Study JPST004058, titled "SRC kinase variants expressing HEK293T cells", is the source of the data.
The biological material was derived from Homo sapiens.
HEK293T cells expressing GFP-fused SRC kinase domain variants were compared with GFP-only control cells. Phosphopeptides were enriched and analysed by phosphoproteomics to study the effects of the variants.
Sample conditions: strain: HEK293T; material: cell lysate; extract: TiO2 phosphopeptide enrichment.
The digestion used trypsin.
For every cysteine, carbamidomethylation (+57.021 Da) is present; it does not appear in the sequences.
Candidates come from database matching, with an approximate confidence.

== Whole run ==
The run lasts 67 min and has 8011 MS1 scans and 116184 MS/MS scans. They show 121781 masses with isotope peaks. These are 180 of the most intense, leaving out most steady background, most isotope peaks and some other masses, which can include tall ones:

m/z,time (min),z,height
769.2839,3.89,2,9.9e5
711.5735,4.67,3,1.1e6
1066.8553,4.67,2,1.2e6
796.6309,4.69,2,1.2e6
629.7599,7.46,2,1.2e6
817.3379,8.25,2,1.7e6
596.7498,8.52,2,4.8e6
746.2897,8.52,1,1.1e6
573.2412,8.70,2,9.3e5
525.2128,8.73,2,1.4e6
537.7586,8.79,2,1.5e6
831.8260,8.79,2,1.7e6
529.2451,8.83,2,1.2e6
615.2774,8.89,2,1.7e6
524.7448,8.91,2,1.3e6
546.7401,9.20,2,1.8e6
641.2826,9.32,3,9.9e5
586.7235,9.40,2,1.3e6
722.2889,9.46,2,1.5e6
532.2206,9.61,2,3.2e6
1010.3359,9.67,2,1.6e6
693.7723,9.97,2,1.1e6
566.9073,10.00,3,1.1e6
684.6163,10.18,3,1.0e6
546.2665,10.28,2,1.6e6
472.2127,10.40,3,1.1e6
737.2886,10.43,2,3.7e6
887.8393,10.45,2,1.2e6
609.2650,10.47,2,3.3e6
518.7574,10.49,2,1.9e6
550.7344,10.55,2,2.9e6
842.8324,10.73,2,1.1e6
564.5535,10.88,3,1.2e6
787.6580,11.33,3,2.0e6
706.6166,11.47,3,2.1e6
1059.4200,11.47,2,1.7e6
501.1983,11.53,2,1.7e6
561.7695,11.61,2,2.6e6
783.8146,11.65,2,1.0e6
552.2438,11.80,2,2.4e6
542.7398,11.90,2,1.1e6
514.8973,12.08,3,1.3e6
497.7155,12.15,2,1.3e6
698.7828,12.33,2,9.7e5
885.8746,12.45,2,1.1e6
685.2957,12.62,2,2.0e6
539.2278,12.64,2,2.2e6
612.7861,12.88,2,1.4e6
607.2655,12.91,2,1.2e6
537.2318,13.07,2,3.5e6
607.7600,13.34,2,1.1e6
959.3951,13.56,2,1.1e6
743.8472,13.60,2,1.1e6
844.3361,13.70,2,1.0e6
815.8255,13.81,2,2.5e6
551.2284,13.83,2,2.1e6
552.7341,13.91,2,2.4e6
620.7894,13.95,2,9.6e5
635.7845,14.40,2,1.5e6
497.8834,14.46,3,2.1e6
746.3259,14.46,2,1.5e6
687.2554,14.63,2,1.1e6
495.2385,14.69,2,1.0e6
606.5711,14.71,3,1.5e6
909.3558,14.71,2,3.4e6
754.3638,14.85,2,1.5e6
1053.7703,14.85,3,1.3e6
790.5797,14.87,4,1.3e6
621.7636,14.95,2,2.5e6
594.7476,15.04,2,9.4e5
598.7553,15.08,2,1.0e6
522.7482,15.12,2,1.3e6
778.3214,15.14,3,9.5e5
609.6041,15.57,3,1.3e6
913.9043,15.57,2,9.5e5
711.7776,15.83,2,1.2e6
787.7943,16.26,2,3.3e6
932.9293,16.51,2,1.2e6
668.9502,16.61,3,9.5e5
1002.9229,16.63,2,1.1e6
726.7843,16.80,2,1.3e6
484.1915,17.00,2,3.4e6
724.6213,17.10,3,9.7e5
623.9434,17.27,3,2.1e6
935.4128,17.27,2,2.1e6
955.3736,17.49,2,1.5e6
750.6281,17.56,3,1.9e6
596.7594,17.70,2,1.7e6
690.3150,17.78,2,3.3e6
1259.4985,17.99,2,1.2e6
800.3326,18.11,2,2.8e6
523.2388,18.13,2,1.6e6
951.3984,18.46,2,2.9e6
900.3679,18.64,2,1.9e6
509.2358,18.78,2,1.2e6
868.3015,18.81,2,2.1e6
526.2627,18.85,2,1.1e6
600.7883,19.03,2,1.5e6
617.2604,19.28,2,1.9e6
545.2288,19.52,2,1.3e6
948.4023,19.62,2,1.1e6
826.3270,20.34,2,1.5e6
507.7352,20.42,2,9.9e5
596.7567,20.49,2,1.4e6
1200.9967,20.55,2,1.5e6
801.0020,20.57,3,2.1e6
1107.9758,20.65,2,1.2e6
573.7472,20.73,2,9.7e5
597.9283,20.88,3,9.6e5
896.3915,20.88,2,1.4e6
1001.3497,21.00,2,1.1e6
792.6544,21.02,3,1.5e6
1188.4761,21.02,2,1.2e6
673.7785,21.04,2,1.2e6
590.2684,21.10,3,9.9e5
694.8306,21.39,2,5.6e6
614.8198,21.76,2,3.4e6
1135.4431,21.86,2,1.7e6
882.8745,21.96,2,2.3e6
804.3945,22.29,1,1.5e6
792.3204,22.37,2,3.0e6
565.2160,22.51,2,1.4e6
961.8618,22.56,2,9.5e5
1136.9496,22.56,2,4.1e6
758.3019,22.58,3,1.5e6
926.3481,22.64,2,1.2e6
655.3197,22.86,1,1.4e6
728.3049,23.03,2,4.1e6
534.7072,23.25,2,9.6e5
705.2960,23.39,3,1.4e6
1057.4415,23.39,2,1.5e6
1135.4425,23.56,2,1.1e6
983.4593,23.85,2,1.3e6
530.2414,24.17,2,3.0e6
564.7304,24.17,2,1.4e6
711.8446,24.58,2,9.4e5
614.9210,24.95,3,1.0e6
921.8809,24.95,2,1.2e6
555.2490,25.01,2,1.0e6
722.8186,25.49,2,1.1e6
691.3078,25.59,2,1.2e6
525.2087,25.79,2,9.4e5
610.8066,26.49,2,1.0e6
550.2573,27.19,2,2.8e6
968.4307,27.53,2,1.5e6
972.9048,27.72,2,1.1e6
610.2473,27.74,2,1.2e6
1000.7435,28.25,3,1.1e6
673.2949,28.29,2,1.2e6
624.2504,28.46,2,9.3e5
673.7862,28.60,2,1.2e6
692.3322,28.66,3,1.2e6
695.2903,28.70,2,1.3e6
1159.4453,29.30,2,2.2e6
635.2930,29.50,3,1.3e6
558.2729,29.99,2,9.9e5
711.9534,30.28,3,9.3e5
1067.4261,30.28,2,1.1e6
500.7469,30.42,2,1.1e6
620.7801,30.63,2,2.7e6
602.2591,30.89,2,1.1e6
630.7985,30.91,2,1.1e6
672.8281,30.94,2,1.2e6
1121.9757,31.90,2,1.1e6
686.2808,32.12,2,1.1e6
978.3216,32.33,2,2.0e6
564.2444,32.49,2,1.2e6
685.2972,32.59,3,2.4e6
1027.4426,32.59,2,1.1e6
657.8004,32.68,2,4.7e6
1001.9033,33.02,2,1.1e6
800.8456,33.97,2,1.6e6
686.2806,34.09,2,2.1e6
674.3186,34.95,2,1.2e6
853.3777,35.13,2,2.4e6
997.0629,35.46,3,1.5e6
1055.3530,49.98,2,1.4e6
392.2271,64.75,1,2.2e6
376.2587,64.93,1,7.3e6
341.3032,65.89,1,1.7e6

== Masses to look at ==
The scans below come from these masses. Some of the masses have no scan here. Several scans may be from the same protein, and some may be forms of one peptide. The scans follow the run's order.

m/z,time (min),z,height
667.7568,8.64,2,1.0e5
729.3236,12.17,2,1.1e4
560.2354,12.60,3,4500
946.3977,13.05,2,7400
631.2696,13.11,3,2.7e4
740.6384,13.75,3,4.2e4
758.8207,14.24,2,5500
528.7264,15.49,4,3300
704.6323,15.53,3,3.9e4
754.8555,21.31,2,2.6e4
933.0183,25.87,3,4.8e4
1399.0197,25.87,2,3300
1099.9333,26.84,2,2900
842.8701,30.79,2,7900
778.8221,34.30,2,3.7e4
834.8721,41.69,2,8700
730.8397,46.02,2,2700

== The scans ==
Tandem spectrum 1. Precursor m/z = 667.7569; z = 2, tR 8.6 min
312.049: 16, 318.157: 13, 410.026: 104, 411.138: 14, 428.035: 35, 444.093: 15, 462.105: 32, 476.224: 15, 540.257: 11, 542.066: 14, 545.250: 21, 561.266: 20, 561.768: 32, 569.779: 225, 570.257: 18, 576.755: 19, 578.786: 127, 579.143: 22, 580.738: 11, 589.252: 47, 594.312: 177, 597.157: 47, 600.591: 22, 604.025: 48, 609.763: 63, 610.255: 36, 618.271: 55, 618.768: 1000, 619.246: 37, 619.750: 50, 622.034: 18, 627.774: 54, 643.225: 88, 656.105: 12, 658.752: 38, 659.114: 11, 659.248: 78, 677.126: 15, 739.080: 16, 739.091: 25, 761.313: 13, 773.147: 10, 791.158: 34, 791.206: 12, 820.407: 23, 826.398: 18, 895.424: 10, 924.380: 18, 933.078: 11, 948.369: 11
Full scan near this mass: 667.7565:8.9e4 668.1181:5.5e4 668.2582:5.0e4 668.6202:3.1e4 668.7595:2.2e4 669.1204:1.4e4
Matched peaks: 618.768 = prec-H3PO4++; 594.312 = y5+; 643.225 = b5-H3PO4+; 659.248 = prec-NH3++; 658.752 = prec-H2O++; 826.398 = y7-H3PO4+; 924.380 = y7+; 476.224 = b4-H3PO4+; 411.138 = b3+; 761.313 = y6+; 948.369 = b8-H3PO4+
Interpretation: S(+79.97)RSYS(+79.97)PAHNR
Probability: 65%
Alternatives: SRS(+79.97)YS(+79.97)PAHNR 25%
Source protein: Thyroid hormone receptor-associated protein 3 (THRAP3, Q9Y2W1)

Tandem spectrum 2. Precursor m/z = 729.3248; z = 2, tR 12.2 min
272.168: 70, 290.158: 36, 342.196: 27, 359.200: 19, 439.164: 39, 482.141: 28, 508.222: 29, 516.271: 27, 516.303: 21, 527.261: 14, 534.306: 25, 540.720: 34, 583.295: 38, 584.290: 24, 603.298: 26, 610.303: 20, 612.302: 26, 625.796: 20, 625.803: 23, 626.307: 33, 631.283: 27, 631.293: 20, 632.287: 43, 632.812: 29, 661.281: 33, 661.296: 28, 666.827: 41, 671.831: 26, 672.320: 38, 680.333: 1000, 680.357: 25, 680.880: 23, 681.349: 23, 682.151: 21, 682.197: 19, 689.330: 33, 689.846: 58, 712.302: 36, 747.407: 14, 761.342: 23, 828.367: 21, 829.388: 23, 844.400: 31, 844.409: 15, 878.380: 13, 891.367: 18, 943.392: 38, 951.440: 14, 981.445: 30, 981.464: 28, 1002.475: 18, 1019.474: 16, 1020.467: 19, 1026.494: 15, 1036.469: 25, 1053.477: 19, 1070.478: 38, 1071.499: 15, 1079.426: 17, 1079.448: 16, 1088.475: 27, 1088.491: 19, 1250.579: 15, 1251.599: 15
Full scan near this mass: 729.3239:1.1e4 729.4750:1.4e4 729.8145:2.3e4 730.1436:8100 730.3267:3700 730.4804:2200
Matched peaks: 680.333 = prec-H3PO4++; 272.168 = y2+; 632.287 = y10++; 439.164 = y3+; 583.295 = y10-H3PO4++; 290.158 = b3-H2O+; 844.400 = y7-H3PO4+; 981.464 = y8-H3PO4+; 516.271 = b5+; 603.298 = a6+; 631.293 = b6+; 1088.491 = b10-H3PO4+; 891.367 = b8+; 1079.426 = y8+; 1019.474 = b9+
Interpretation: HGLAHDEMKS(+79.97)PR
Probability: 99%
Alternatives: none
Source protein: Thyroid hormone receptor-associated protein 3 (THRAP3, Q9Y2W1)

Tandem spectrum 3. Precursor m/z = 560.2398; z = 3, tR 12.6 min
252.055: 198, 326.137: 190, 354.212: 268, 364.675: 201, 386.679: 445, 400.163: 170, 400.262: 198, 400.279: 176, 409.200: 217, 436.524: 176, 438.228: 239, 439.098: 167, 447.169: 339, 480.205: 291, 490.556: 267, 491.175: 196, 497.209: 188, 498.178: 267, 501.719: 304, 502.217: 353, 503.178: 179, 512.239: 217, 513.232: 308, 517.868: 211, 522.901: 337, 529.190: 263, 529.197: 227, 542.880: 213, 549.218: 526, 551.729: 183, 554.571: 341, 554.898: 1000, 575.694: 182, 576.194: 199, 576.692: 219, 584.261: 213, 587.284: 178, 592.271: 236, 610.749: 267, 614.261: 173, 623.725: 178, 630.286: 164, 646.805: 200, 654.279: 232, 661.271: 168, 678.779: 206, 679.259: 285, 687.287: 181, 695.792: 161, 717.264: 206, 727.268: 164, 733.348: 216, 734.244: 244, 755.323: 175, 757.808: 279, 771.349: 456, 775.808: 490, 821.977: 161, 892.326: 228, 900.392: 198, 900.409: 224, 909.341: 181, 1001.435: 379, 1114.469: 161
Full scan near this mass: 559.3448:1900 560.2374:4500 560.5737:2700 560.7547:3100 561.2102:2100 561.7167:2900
Matched peaks: 549.218 = b4+; 775.808 = y11++; 771.349 = y5+; 1001.435 = y7+; 554.571 = prec-NH3+++; 354.212 = internal QPK; 576.692 = b8++ 13C; 576.194 = b8++; 400.262 = y3+; 900.392 = y6+; 687.287 = y10-NH3++; 400.163 = b3-H2O+; 695.792 = y10++
Interpretation: KCEMETEY(+79.97)QPKR
Probability: 99%
Alternatives: none
Source protein: PPP2R1A-PPP2R2A-interacting phosphatase regulator 1 (PABIR1, Q96E09)

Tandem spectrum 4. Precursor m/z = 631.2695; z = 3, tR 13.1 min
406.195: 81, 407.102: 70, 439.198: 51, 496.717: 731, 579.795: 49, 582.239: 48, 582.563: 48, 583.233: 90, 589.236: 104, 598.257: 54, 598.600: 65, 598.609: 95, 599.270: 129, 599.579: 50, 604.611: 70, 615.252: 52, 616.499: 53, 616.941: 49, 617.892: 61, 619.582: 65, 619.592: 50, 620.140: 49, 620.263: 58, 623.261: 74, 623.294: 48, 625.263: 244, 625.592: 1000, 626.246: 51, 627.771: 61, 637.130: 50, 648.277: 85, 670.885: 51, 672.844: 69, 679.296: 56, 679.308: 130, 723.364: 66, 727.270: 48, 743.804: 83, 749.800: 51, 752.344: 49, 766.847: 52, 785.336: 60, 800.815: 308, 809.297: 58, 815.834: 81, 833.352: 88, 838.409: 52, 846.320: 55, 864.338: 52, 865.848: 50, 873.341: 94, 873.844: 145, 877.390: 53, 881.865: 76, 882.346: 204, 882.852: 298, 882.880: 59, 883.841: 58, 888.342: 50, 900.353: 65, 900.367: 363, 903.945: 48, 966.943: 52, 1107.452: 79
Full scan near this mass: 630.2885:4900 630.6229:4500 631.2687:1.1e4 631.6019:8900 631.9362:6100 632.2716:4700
Matched peaks: 625.592 = prec-NH3+++; 496.717 = y9++; 900.367 = b6+; 800.815 = y13++; 882.852 = y14++ 13C; 625.263 = prec-H2O+++; 882.346 = y14++; 873.844 = y14-NH3++; 679.308 = y12++; 598.609 = prec-H3PO4+++; 873.341 = b14++; 648.277 = b4+; 743.804 = b11++; 406.195 = y4+; 815.834 = b13++; 1107.452 = y10+; 407.102 = internal YY(+79.97); 785.336 = b5+; 877.390 = y8+; 864.338 = b14-H2O++; 439.198 = y8++
Interpretation: KYY(+79.97)LHDDREGEGSDK
Probability: 95%
Alternatives: none
Source protein: Thyroid hormone receptor-associated protein 3 (THRAP3, Q9Y2W1)

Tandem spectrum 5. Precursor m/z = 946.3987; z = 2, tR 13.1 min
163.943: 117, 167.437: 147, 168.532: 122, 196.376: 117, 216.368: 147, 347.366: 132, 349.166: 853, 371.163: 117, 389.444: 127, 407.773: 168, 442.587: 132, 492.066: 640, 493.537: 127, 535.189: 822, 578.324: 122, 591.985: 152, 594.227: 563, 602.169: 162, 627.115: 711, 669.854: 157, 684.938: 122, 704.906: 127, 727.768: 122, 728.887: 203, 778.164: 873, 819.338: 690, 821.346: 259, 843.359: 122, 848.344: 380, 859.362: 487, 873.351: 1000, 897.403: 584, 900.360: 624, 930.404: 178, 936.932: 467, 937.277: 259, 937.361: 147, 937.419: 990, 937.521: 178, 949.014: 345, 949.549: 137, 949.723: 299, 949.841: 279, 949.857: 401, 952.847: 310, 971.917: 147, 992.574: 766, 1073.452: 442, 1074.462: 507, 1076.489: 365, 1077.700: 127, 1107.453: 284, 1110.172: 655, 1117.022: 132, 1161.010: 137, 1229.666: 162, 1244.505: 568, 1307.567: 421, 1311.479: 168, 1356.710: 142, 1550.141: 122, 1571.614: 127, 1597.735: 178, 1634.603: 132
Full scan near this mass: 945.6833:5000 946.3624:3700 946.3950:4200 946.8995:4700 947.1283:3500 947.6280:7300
The same neutral mass as scan 4, at another charge and at about the same time. A modification may sit on another residue here, which would move the fragments between the two sites. The peaks in common include scan 4's b6+, b14++ and y10+.
Matched peaks: 873.351 = b14++; 349.166 = y3+; 535.189 = b3+; 900.360 = b6+; 897.403 = prec-H3PO4++; 1244.505 = y11+; 1107.453 = y10+
Interpretation: KY(+79.97)YLHDDREGEGSDK
Probability: 50%
Alternatives: KYY(+79.97)LHDDREGEGSDK 35%
Source protein: Thyroid hormone receptor-associated protein 3 (THRAP3, Q9Y2W1)

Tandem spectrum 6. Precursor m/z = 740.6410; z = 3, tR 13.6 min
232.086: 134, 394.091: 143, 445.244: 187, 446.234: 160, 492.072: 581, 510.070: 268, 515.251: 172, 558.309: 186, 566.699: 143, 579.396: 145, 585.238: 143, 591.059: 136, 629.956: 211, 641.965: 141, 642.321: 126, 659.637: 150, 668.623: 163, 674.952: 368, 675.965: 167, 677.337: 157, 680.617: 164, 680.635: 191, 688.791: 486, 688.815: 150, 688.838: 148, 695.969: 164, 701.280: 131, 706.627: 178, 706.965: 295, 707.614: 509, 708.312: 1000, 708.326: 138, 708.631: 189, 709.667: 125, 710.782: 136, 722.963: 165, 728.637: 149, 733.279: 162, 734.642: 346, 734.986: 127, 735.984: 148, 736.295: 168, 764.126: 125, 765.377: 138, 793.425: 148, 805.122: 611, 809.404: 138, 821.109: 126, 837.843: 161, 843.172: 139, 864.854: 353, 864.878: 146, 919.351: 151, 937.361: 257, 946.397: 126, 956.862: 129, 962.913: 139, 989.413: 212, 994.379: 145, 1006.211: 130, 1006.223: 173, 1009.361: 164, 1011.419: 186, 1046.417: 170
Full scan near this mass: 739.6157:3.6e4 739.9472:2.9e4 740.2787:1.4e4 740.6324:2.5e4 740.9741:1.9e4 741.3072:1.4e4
Matched peaks: 688.791 = y13++; 864.854 = y16++; 734.642 = prec-H2O+++; 937.361 = y8+; 1046.417 = y19++; 677.337 = b6+; 919.351 = y8-H2O+; 994.379 = y9+; 962.913 = y18++
Interpretation: KS(+79.97)PVGKS(+79.97)PPSTGSTY(+79.97)GSSQK
Probability: 25%
Alternatives: none
Source protein: Thyroid hormone receptor-associated protein 3 (THRAP3, Q9Y2W1), if the peptide is right

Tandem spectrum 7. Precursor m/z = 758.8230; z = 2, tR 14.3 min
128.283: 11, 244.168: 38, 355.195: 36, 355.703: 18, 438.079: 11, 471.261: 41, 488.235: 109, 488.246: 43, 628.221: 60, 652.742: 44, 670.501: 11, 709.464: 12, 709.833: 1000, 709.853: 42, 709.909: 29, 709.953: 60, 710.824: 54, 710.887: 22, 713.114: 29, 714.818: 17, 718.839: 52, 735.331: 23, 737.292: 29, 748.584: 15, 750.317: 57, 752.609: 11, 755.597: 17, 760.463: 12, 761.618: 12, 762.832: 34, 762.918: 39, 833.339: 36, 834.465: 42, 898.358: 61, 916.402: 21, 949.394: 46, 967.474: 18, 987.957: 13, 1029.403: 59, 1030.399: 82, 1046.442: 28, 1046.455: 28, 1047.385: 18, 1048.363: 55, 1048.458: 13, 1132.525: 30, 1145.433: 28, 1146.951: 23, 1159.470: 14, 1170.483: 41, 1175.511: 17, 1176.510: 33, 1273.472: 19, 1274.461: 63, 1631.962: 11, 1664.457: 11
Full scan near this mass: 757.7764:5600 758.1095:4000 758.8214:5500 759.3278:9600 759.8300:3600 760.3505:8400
Matched peaks: 709.833 = prec-H3PO4++; 488.235 = y4+; 1029.403 = b8+; 750.317 = y6+; 471.261 = b4+; 244.168 = y2+; 355.195 = y3-H2O+; 1046.455 = b9-H3PO4+; 1273.472 = b10+; 1175.511 = b10-H3PO4+
Interpretation: GRKES(+79.97)EFDDEPK
Probability: 90%
Alternatives: none
Source protein: Thyroid hormone receptor-associated protein 3 (THRAP3, Q9Y2W1)

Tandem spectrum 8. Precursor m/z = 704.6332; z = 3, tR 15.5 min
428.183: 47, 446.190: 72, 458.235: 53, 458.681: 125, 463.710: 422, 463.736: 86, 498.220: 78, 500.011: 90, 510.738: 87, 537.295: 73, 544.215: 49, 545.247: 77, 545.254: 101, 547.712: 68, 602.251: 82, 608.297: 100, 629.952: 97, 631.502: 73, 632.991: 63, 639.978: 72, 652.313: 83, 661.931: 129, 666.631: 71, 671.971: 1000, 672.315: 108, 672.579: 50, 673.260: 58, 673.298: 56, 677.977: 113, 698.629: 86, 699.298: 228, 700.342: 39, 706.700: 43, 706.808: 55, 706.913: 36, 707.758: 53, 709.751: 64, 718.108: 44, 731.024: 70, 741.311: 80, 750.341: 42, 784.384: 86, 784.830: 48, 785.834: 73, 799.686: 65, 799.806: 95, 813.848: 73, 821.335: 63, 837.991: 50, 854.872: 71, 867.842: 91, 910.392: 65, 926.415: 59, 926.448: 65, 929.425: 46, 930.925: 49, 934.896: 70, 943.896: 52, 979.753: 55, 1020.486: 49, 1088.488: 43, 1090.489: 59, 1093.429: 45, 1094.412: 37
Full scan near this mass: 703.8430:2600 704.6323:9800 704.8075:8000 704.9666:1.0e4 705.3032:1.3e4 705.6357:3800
Matched peaks: 671.971 = prec-H3PO4+++; 463.710 = y7++; 784.384 = b14-H3PO4++; 698.629 = prec-H2O+++; 602.251 = y9-H2O++; 741.311 = y11++; 498.220 = y8-H3PO4++; 446.190 = b8++; 926.415 = y7+; 673.260 = y5+; 544.215 = y4+; 784.830 = b13++; 1093.429 = y8+; 1088.488 = b10-H3PO4+
Interpretation: HGLAHDEMKS(+79.97)PREPGY(+79.97)K
Probability: 90%
Alternatives: none
Source protein: Thyroid hormone receptor-associated protein 3 (THRAP3, Q9Y2W1)

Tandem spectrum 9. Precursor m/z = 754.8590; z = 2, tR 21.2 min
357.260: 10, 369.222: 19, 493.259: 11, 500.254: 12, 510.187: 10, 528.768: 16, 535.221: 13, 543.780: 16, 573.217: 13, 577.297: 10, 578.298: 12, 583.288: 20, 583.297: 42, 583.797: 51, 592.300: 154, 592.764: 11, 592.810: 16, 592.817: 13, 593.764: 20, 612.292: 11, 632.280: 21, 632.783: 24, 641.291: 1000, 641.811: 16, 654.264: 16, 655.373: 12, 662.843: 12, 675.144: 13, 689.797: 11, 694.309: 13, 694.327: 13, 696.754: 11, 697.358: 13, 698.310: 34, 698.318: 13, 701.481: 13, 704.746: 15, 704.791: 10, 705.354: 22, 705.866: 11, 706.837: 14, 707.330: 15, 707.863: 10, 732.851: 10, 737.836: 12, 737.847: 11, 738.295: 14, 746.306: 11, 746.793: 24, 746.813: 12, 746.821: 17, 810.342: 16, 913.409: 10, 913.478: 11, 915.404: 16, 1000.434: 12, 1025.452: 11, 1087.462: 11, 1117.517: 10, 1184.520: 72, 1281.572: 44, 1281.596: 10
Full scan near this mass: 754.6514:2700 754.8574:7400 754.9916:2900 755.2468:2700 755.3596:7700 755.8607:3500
Matched peaks: 641.291 = y13++; 592.300 = y13-H3PO4++; 1184.520 = y12+; 1281.572 = y13+; 698.310 = y6+; 632.783 = y13-H2O++ 13C; 632.280 = y13-H2O++; 543.780 = y12-H3PO4++; 1000.434 = y10+; 578.298 = b6-H2O+; 592.764 = y12++; 689.797 = y14-NH3++; 1087.462 = y11+; 705.866 = prec-H3PO4++; 913.409 = y9+
Interpretation: INPPSSGGTSSS(+79.97)PIK
Probability: 55%
Alternatives: INPPSSGGTSS(+79.97)SPIK 15%; INPPSSGGTS(+79.97)SSPIK 15%
Source protein: POU domain, class 2, transcription factor 1 (POU2F1, P14859)

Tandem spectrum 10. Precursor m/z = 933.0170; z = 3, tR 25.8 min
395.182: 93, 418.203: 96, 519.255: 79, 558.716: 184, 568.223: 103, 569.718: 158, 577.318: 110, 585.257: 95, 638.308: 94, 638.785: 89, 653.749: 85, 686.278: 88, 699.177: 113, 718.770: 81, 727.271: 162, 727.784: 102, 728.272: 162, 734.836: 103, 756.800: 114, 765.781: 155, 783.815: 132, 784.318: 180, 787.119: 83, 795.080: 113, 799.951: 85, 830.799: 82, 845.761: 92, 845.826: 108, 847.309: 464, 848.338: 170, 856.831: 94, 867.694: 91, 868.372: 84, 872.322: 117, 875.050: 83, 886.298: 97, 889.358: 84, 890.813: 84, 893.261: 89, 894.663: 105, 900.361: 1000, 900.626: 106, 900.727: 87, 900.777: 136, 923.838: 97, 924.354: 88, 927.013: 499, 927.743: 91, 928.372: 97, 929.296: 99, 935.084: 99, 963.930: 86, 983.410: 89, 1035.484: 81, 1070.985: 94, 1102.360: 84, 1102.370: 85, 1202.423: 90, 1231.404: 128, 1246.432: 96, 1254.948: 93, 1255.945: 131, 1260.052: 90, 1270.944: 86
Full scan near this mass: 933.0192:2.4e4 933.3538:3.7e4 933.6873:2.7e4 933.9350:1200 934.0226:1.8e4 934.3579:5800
Matched peaks: 900.361 = prec-H3PO4+++; 927.013 = prec-H2O+++; 847.309 = y21+++; 784.318 = b13++ 13C; 848.338 = b14++; 727.271 = b12++; 728.272 = y12-H2O++; 569.718 = b9++; 765.781 = y13++; 783.815 = b13++; 1231.404 = y10+; 872.322 = y7+; 845.826 = y15-H3PO4++; 734.836 = b13-H3PO4++; 886.298 = y15-NH3++; 418.203 = y3+; 1246.432 = b21-NH3++; 585.257 = b10-H3PO4++; 638.308 = b5+; 395.182 = b3+; 1254.948 = b21++; 653.749 = b11-H2O++; 1102.370 = y9+; 889.358 = y8-H3PO4+; 718.770 = b12-NH3++; 519.255 = y4+
Interpretation: WAHDKFS(+79.97)GEEGEIEDDES(+79.97)GTENR
Probability: 90%
Alternatives: WAHDKFS(+79.97)GEEGEIEDDESGT(+79.97)ENR 5%
Source protein: Thyroid hormone receptor-associated protein 3 (THRAP3, Q9Y2W1)

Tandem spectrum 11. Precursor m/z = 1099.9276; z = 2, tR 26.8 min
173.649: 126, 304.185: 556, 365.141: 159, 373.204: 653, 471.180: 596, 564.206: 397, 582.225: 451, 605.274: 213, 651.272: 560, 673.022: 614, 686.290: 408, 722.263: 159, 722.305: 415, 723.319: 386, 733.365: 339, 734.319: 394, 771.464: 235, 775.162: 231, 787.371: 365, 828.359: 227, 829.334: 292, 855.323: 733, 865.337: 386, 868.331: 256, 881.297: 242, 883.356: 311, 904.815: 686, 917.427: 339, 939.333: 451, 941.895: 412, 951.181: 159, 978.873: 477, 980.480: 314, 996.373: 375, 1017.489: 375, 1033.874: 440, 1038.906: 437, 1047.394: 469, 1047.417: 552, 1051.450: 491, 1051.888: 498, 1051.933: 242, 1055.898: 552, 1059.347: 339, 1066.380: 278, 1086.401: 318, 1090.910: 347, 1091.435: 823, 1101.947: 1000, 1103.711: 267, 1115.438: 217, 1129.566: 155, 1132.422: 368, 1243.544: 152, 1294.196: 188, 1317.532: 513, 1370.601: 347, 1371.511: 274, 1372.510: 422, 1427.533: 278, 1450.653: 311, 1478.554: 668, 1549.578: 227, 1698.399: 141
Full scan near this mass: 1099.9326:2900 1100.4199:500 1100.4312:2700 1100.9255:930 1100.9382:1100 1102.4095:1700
Matched peaks: 1091.435 = prec-NH3++; 373.204 = y4-H3PO4+; 471.180 = y4+; 651.272 = b7+; 304.185 = y3+; 1317.532 = y13+; 722.305 = b8+; 1017.489 = y11-H3PO4+; 1090.910 = prec-H2O++; 829.334 = y8+; 1066.380 = b11-H2O+; 1427.533 = b15+; 1115.438 = y11+; 365.141 = b4+
Interpretation: GGSYSQAACSDSAQGSDVS(+79.97)LTA
Probability: 85%
Alternatives: none
Source protein: HLA class I histocompatibility antigen, B alpha chain (HLA-B, P01889)

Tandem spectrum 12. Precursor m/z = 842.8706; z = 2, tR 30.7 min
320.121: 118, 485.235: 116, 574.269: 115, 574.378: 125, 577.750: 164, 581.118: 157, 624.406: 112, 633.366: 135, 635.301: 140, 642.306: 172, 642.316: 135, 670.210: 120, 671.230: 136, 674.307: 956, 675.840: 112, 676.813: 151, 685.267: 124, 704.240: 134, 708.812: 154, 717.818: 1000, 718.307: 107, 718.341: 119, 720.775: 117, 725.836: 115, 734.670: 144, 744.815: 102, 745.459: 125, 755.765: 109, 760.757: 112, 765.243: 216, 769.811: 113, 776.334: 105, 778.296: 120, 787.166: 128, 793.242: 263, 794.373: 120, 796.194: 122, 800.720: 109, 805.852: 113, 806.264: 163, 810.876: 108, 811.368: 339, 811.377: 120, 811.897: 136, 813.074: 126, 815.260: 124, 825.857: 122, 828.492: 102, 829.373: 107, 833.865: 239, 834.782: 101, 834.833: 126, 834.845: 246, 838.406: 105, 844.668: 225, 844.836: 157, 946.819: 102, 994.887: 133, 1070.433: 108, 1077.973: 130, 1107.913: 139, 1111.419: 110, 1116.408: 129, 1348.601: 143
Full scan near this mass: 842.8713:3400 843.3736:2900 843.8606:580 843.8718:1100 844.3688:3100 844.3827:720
Matched peaks: 717.818 = y11++; 674.307 = y10++; 793.242 = b6+; 833.865 = prec-H2O++; 765.243 = a6+; 642.306 = y10-CH4SO++; 708.812 = y11-H2O++; 745.459 = y6+; 320.121 = b3-H2O+; 769.811 = b12++; 828.492 = y7-CH4SO+
Interpretation: SYSPY(+79.97)DM(+15.99)LESIRK
Probability: 90%
Alternatives: none
Source protein: Annexin A2 (ANXA2, P07355) (or a close relative)

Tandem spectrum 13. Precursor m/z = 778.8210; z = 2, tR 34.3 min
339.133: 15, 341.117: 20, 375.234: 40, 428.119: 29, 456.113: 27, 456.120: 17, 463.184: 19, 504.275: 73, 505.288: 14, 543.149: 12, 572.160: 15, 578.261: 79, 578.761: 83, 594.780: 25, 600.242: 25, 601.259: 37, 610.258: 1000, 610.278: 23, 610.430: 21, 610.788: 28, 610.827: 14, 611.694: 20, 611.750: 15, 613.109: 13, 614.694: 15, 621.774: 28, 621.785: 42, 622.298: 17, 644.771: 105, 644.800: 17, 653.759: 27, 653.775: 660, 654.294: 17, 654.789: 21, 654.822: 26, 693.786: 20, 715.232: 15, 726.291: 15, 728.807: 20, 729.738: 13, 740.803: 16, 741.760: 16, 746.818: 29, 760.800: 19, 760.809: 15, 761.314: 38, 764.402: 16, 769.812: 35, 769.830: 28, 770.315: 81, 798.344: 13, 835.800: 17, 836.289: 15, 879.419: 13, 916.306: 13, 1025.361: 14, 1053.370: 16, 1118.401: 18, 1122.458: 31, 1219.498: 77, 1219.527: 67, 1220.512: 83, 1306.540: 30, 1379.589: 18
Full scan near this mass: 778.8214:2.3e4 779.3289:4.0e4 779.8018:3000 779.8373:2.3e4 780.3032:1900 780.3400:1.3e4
Matched peaks: 610.258 = y9++; 653.775 = y10++; 644.771 = y10-H2O++; 578.761 = y9-CH4SO++ 13C; 770.315 = prec-NH3++; 578.261 = y9-CH4SO++; 1219.498 = y9+; 504.275 = y4+; 375.234 = y3+; 601.259 = y9-H2O++; 769.812 = prec-H2O++; 1122.458 = y8+; 1306.540 = y10+; 746.818 = prec-CH4SO++; 621.774 = y10-CH4SO++; 456.120 = internal PY(+79.97)D; 1053.370 = b8+; 764.402 = y6+; 726.291 = y11-H2O++; 879.419 = y7+; 543.149 = internal SPY(+79.97)D
Interpretation: SYSPY(+79.97)DM(+15.99)LESIR
Probability: 99%
Alternatives: none
Source protein: Annexin A2 (ANXA2, P07355) (or a close relative)

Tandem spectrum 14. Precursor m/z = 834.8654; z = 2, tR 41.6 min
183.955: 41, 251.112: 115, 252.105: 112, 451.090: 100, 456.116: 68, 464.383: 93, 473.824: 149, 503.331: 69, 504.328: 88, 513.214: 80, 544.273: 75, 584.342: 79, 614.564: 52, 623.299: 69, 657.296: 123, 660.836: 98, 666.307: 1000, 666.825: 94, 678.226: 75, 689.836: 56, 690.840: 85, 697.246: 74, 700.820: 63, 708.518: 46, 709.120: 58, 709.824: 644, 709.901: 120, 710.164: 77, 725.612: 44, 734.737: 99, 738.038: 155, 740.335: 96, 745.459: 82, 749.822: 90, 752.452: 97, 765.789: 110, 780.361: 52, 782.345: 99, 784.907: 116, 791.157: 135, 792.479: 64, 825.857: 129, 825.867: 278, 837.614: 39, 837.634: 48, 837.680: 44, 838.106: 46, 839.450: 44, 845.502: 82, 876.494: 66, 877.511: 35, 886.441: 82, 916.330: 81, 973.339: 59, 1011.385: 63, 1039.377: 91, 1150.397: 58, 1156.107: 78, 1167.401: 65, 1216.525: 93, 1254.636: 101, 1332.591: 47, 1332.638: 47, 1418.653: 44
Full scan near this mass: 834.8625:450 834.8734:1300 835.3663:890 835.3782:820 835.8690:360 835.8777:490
Relative to scan 12, this peptide measures about 16.01 Da lighter. Shared peaks include scan 12's y6+. Moved by the same mass, divided by the ion's charge: that scan's y10++ to 666.307, y11++ to 709.824.
Matched peaks: 666.307 = y10++; 709.824 = y11++; 825.867 = prec-H2O++; 782.345 = y12-H2O++; 745.459 = y6+; 503.331 = y4+; 456.116 = internal PY(+79.97)D; 876.494 = y7+; 700.820 = y11-H2O++; 1418.653 = y11+
Interpretation: SYSPY(+79.97)DMLESIRK
Probability: 90%
Alternatives: none
Source protein: Annexin A2 (ANXA2, P07355) (or a close relative)

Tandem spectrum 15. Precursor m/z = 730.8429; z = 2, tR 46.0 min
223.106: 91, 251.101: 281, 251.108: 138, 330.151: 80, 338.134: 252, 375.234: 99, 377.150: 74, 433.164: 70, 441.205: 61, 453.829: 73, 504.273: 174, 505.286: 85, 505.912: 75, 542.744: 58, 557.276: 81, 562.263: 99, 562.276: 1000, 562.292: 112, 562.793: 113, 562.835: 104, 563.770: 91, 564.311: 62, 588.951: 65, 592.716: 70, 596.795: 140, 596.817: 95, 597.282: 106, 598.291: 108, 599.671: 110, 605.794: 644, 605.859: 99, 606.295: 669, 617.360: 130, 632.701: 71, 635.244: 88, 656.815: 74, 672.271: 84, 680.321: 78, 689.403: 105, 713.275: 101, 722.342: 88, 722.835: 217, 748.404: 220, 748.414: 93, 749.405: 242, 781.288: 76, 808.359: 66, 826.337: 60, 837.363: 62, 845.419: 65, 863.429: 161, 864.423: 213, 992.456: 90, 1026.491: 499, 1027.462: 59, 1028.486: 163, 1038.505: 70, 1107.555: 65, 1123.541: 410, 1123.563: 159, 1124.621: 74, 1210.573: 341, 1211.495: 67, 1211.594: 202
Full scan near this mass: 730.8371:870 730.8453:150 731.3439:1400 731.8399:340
Against scan 13, this peptide measures about 95.96 Da lighter. Shared peaks include scan 13's y3+ and y4+. Moved by the same mass, divided by the ion's charge: scan 13's y8+ to 1026.491, y9+ to 1123.541, y9++ to 562.276, y10+ to 1210.573, y10++ to 605.794.
Matched peaks: 562.276 = y9++; 606.295 = y10++ 13C; 605.794 = y10++; 1026.491 = y8+; 1123.541 = y9+; 1210.573 = y10+; 251.101 = b2+; 338.134 = b3+; 748.404 = y6+; 504.273 = y4+; 863.429 = y7+; 617.360 = y5+; 597.282 = y10-NH3++; 713.275 = b6+; 375.234 = y3+; 223.106 = a2+; 845.419 = y7-H2O+
Interpretation: SYSPYDMLESIR
Probability: 99%
Alternatives: none
Source protein: Annexin A2 (ANXA2, P07355) (or a close relative)

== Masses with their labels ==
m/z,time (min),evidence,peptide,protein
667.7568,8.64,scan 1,S(+79.97)RSYS(+79.97)PAHNR (site uncertain),THRAP3
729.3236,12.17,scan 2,HGLAHDEMKS(+79.97)PR,THRAP3
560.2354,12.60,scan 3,KCEMETEY(+79.97)QPKR,PABIR1
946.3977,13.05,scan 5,KY(+79.97)YLHDDREGEGSDK (site uncertain),THRAP3
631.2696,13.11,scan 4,KYY(+79.97)LHDDREGEGSDK,THRAP3
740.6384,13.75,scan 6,KS(+79.97)PVGKS(+79.97)PPSTGSTY(+79.97)GSSQK (only a guess),"THRAP3, if the peptide is right"
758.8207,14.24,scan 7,GRKES(+79.97)EFDDEPK,THRAP3
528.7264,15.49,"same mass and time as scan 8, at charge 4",HGLAHDEMKS(+79.97)PREPGY(+79.97)K,THRAP3
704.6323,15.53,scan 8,HGLAHDEMKS(+79.97)PREPGY(+79.97)K,THRAP3
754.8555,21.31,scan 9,INPPSSGGTSSS(+79.97)PIK (site uncertain),POU2F1
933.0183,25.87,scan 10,WAHDKFS(+79.97)GEEGEIEDDES(+79.97)GTENR (site uncertain),THRAP3
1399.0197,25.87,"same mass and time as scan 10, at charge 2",WAHDKFS(+79.97)GEEGEIEDDES(+79.97)GTENR (site uncertain),THRAP3
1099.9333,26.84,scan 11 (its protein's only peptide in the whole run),GGSYSQAACSDSAQGSDVS(+79.97)LTA,HLA-B (rests on one peptide)
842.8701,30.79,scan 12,SYSPY(+79.97)DM(+15.99)LESIRK,ANXA2 (or a close relative)
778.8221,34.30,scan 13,SYSPY(+79.97)DM(+15.99)LESIR,ANXA2 (or a close relative)
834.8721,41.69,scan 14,SYSPY(+79.97)DMLESIRK,ANXA2 (or a close relative)
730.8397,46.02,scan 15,SYSPYDMLESIR,ANXA2 (or a close relative)

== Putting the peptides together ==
- Scans 1, 2, 4, 5, 7, 8 and 10: 6 peptides of Thyroid hormone receptor-associated protein 3 (THRAP3, Q9Y2W1). These scans cover residues 51-60, 440-451, 689-705, 879-893 and 922-944 of its 955 residues. Scan 6 may belong here too.
- Scans 12, 13, 14 and 15: 2 peptides of Annexin A2 (ANXA2, P07355). These scans cover residues 234-246 of its 339 residues. Each could also come from a close relative.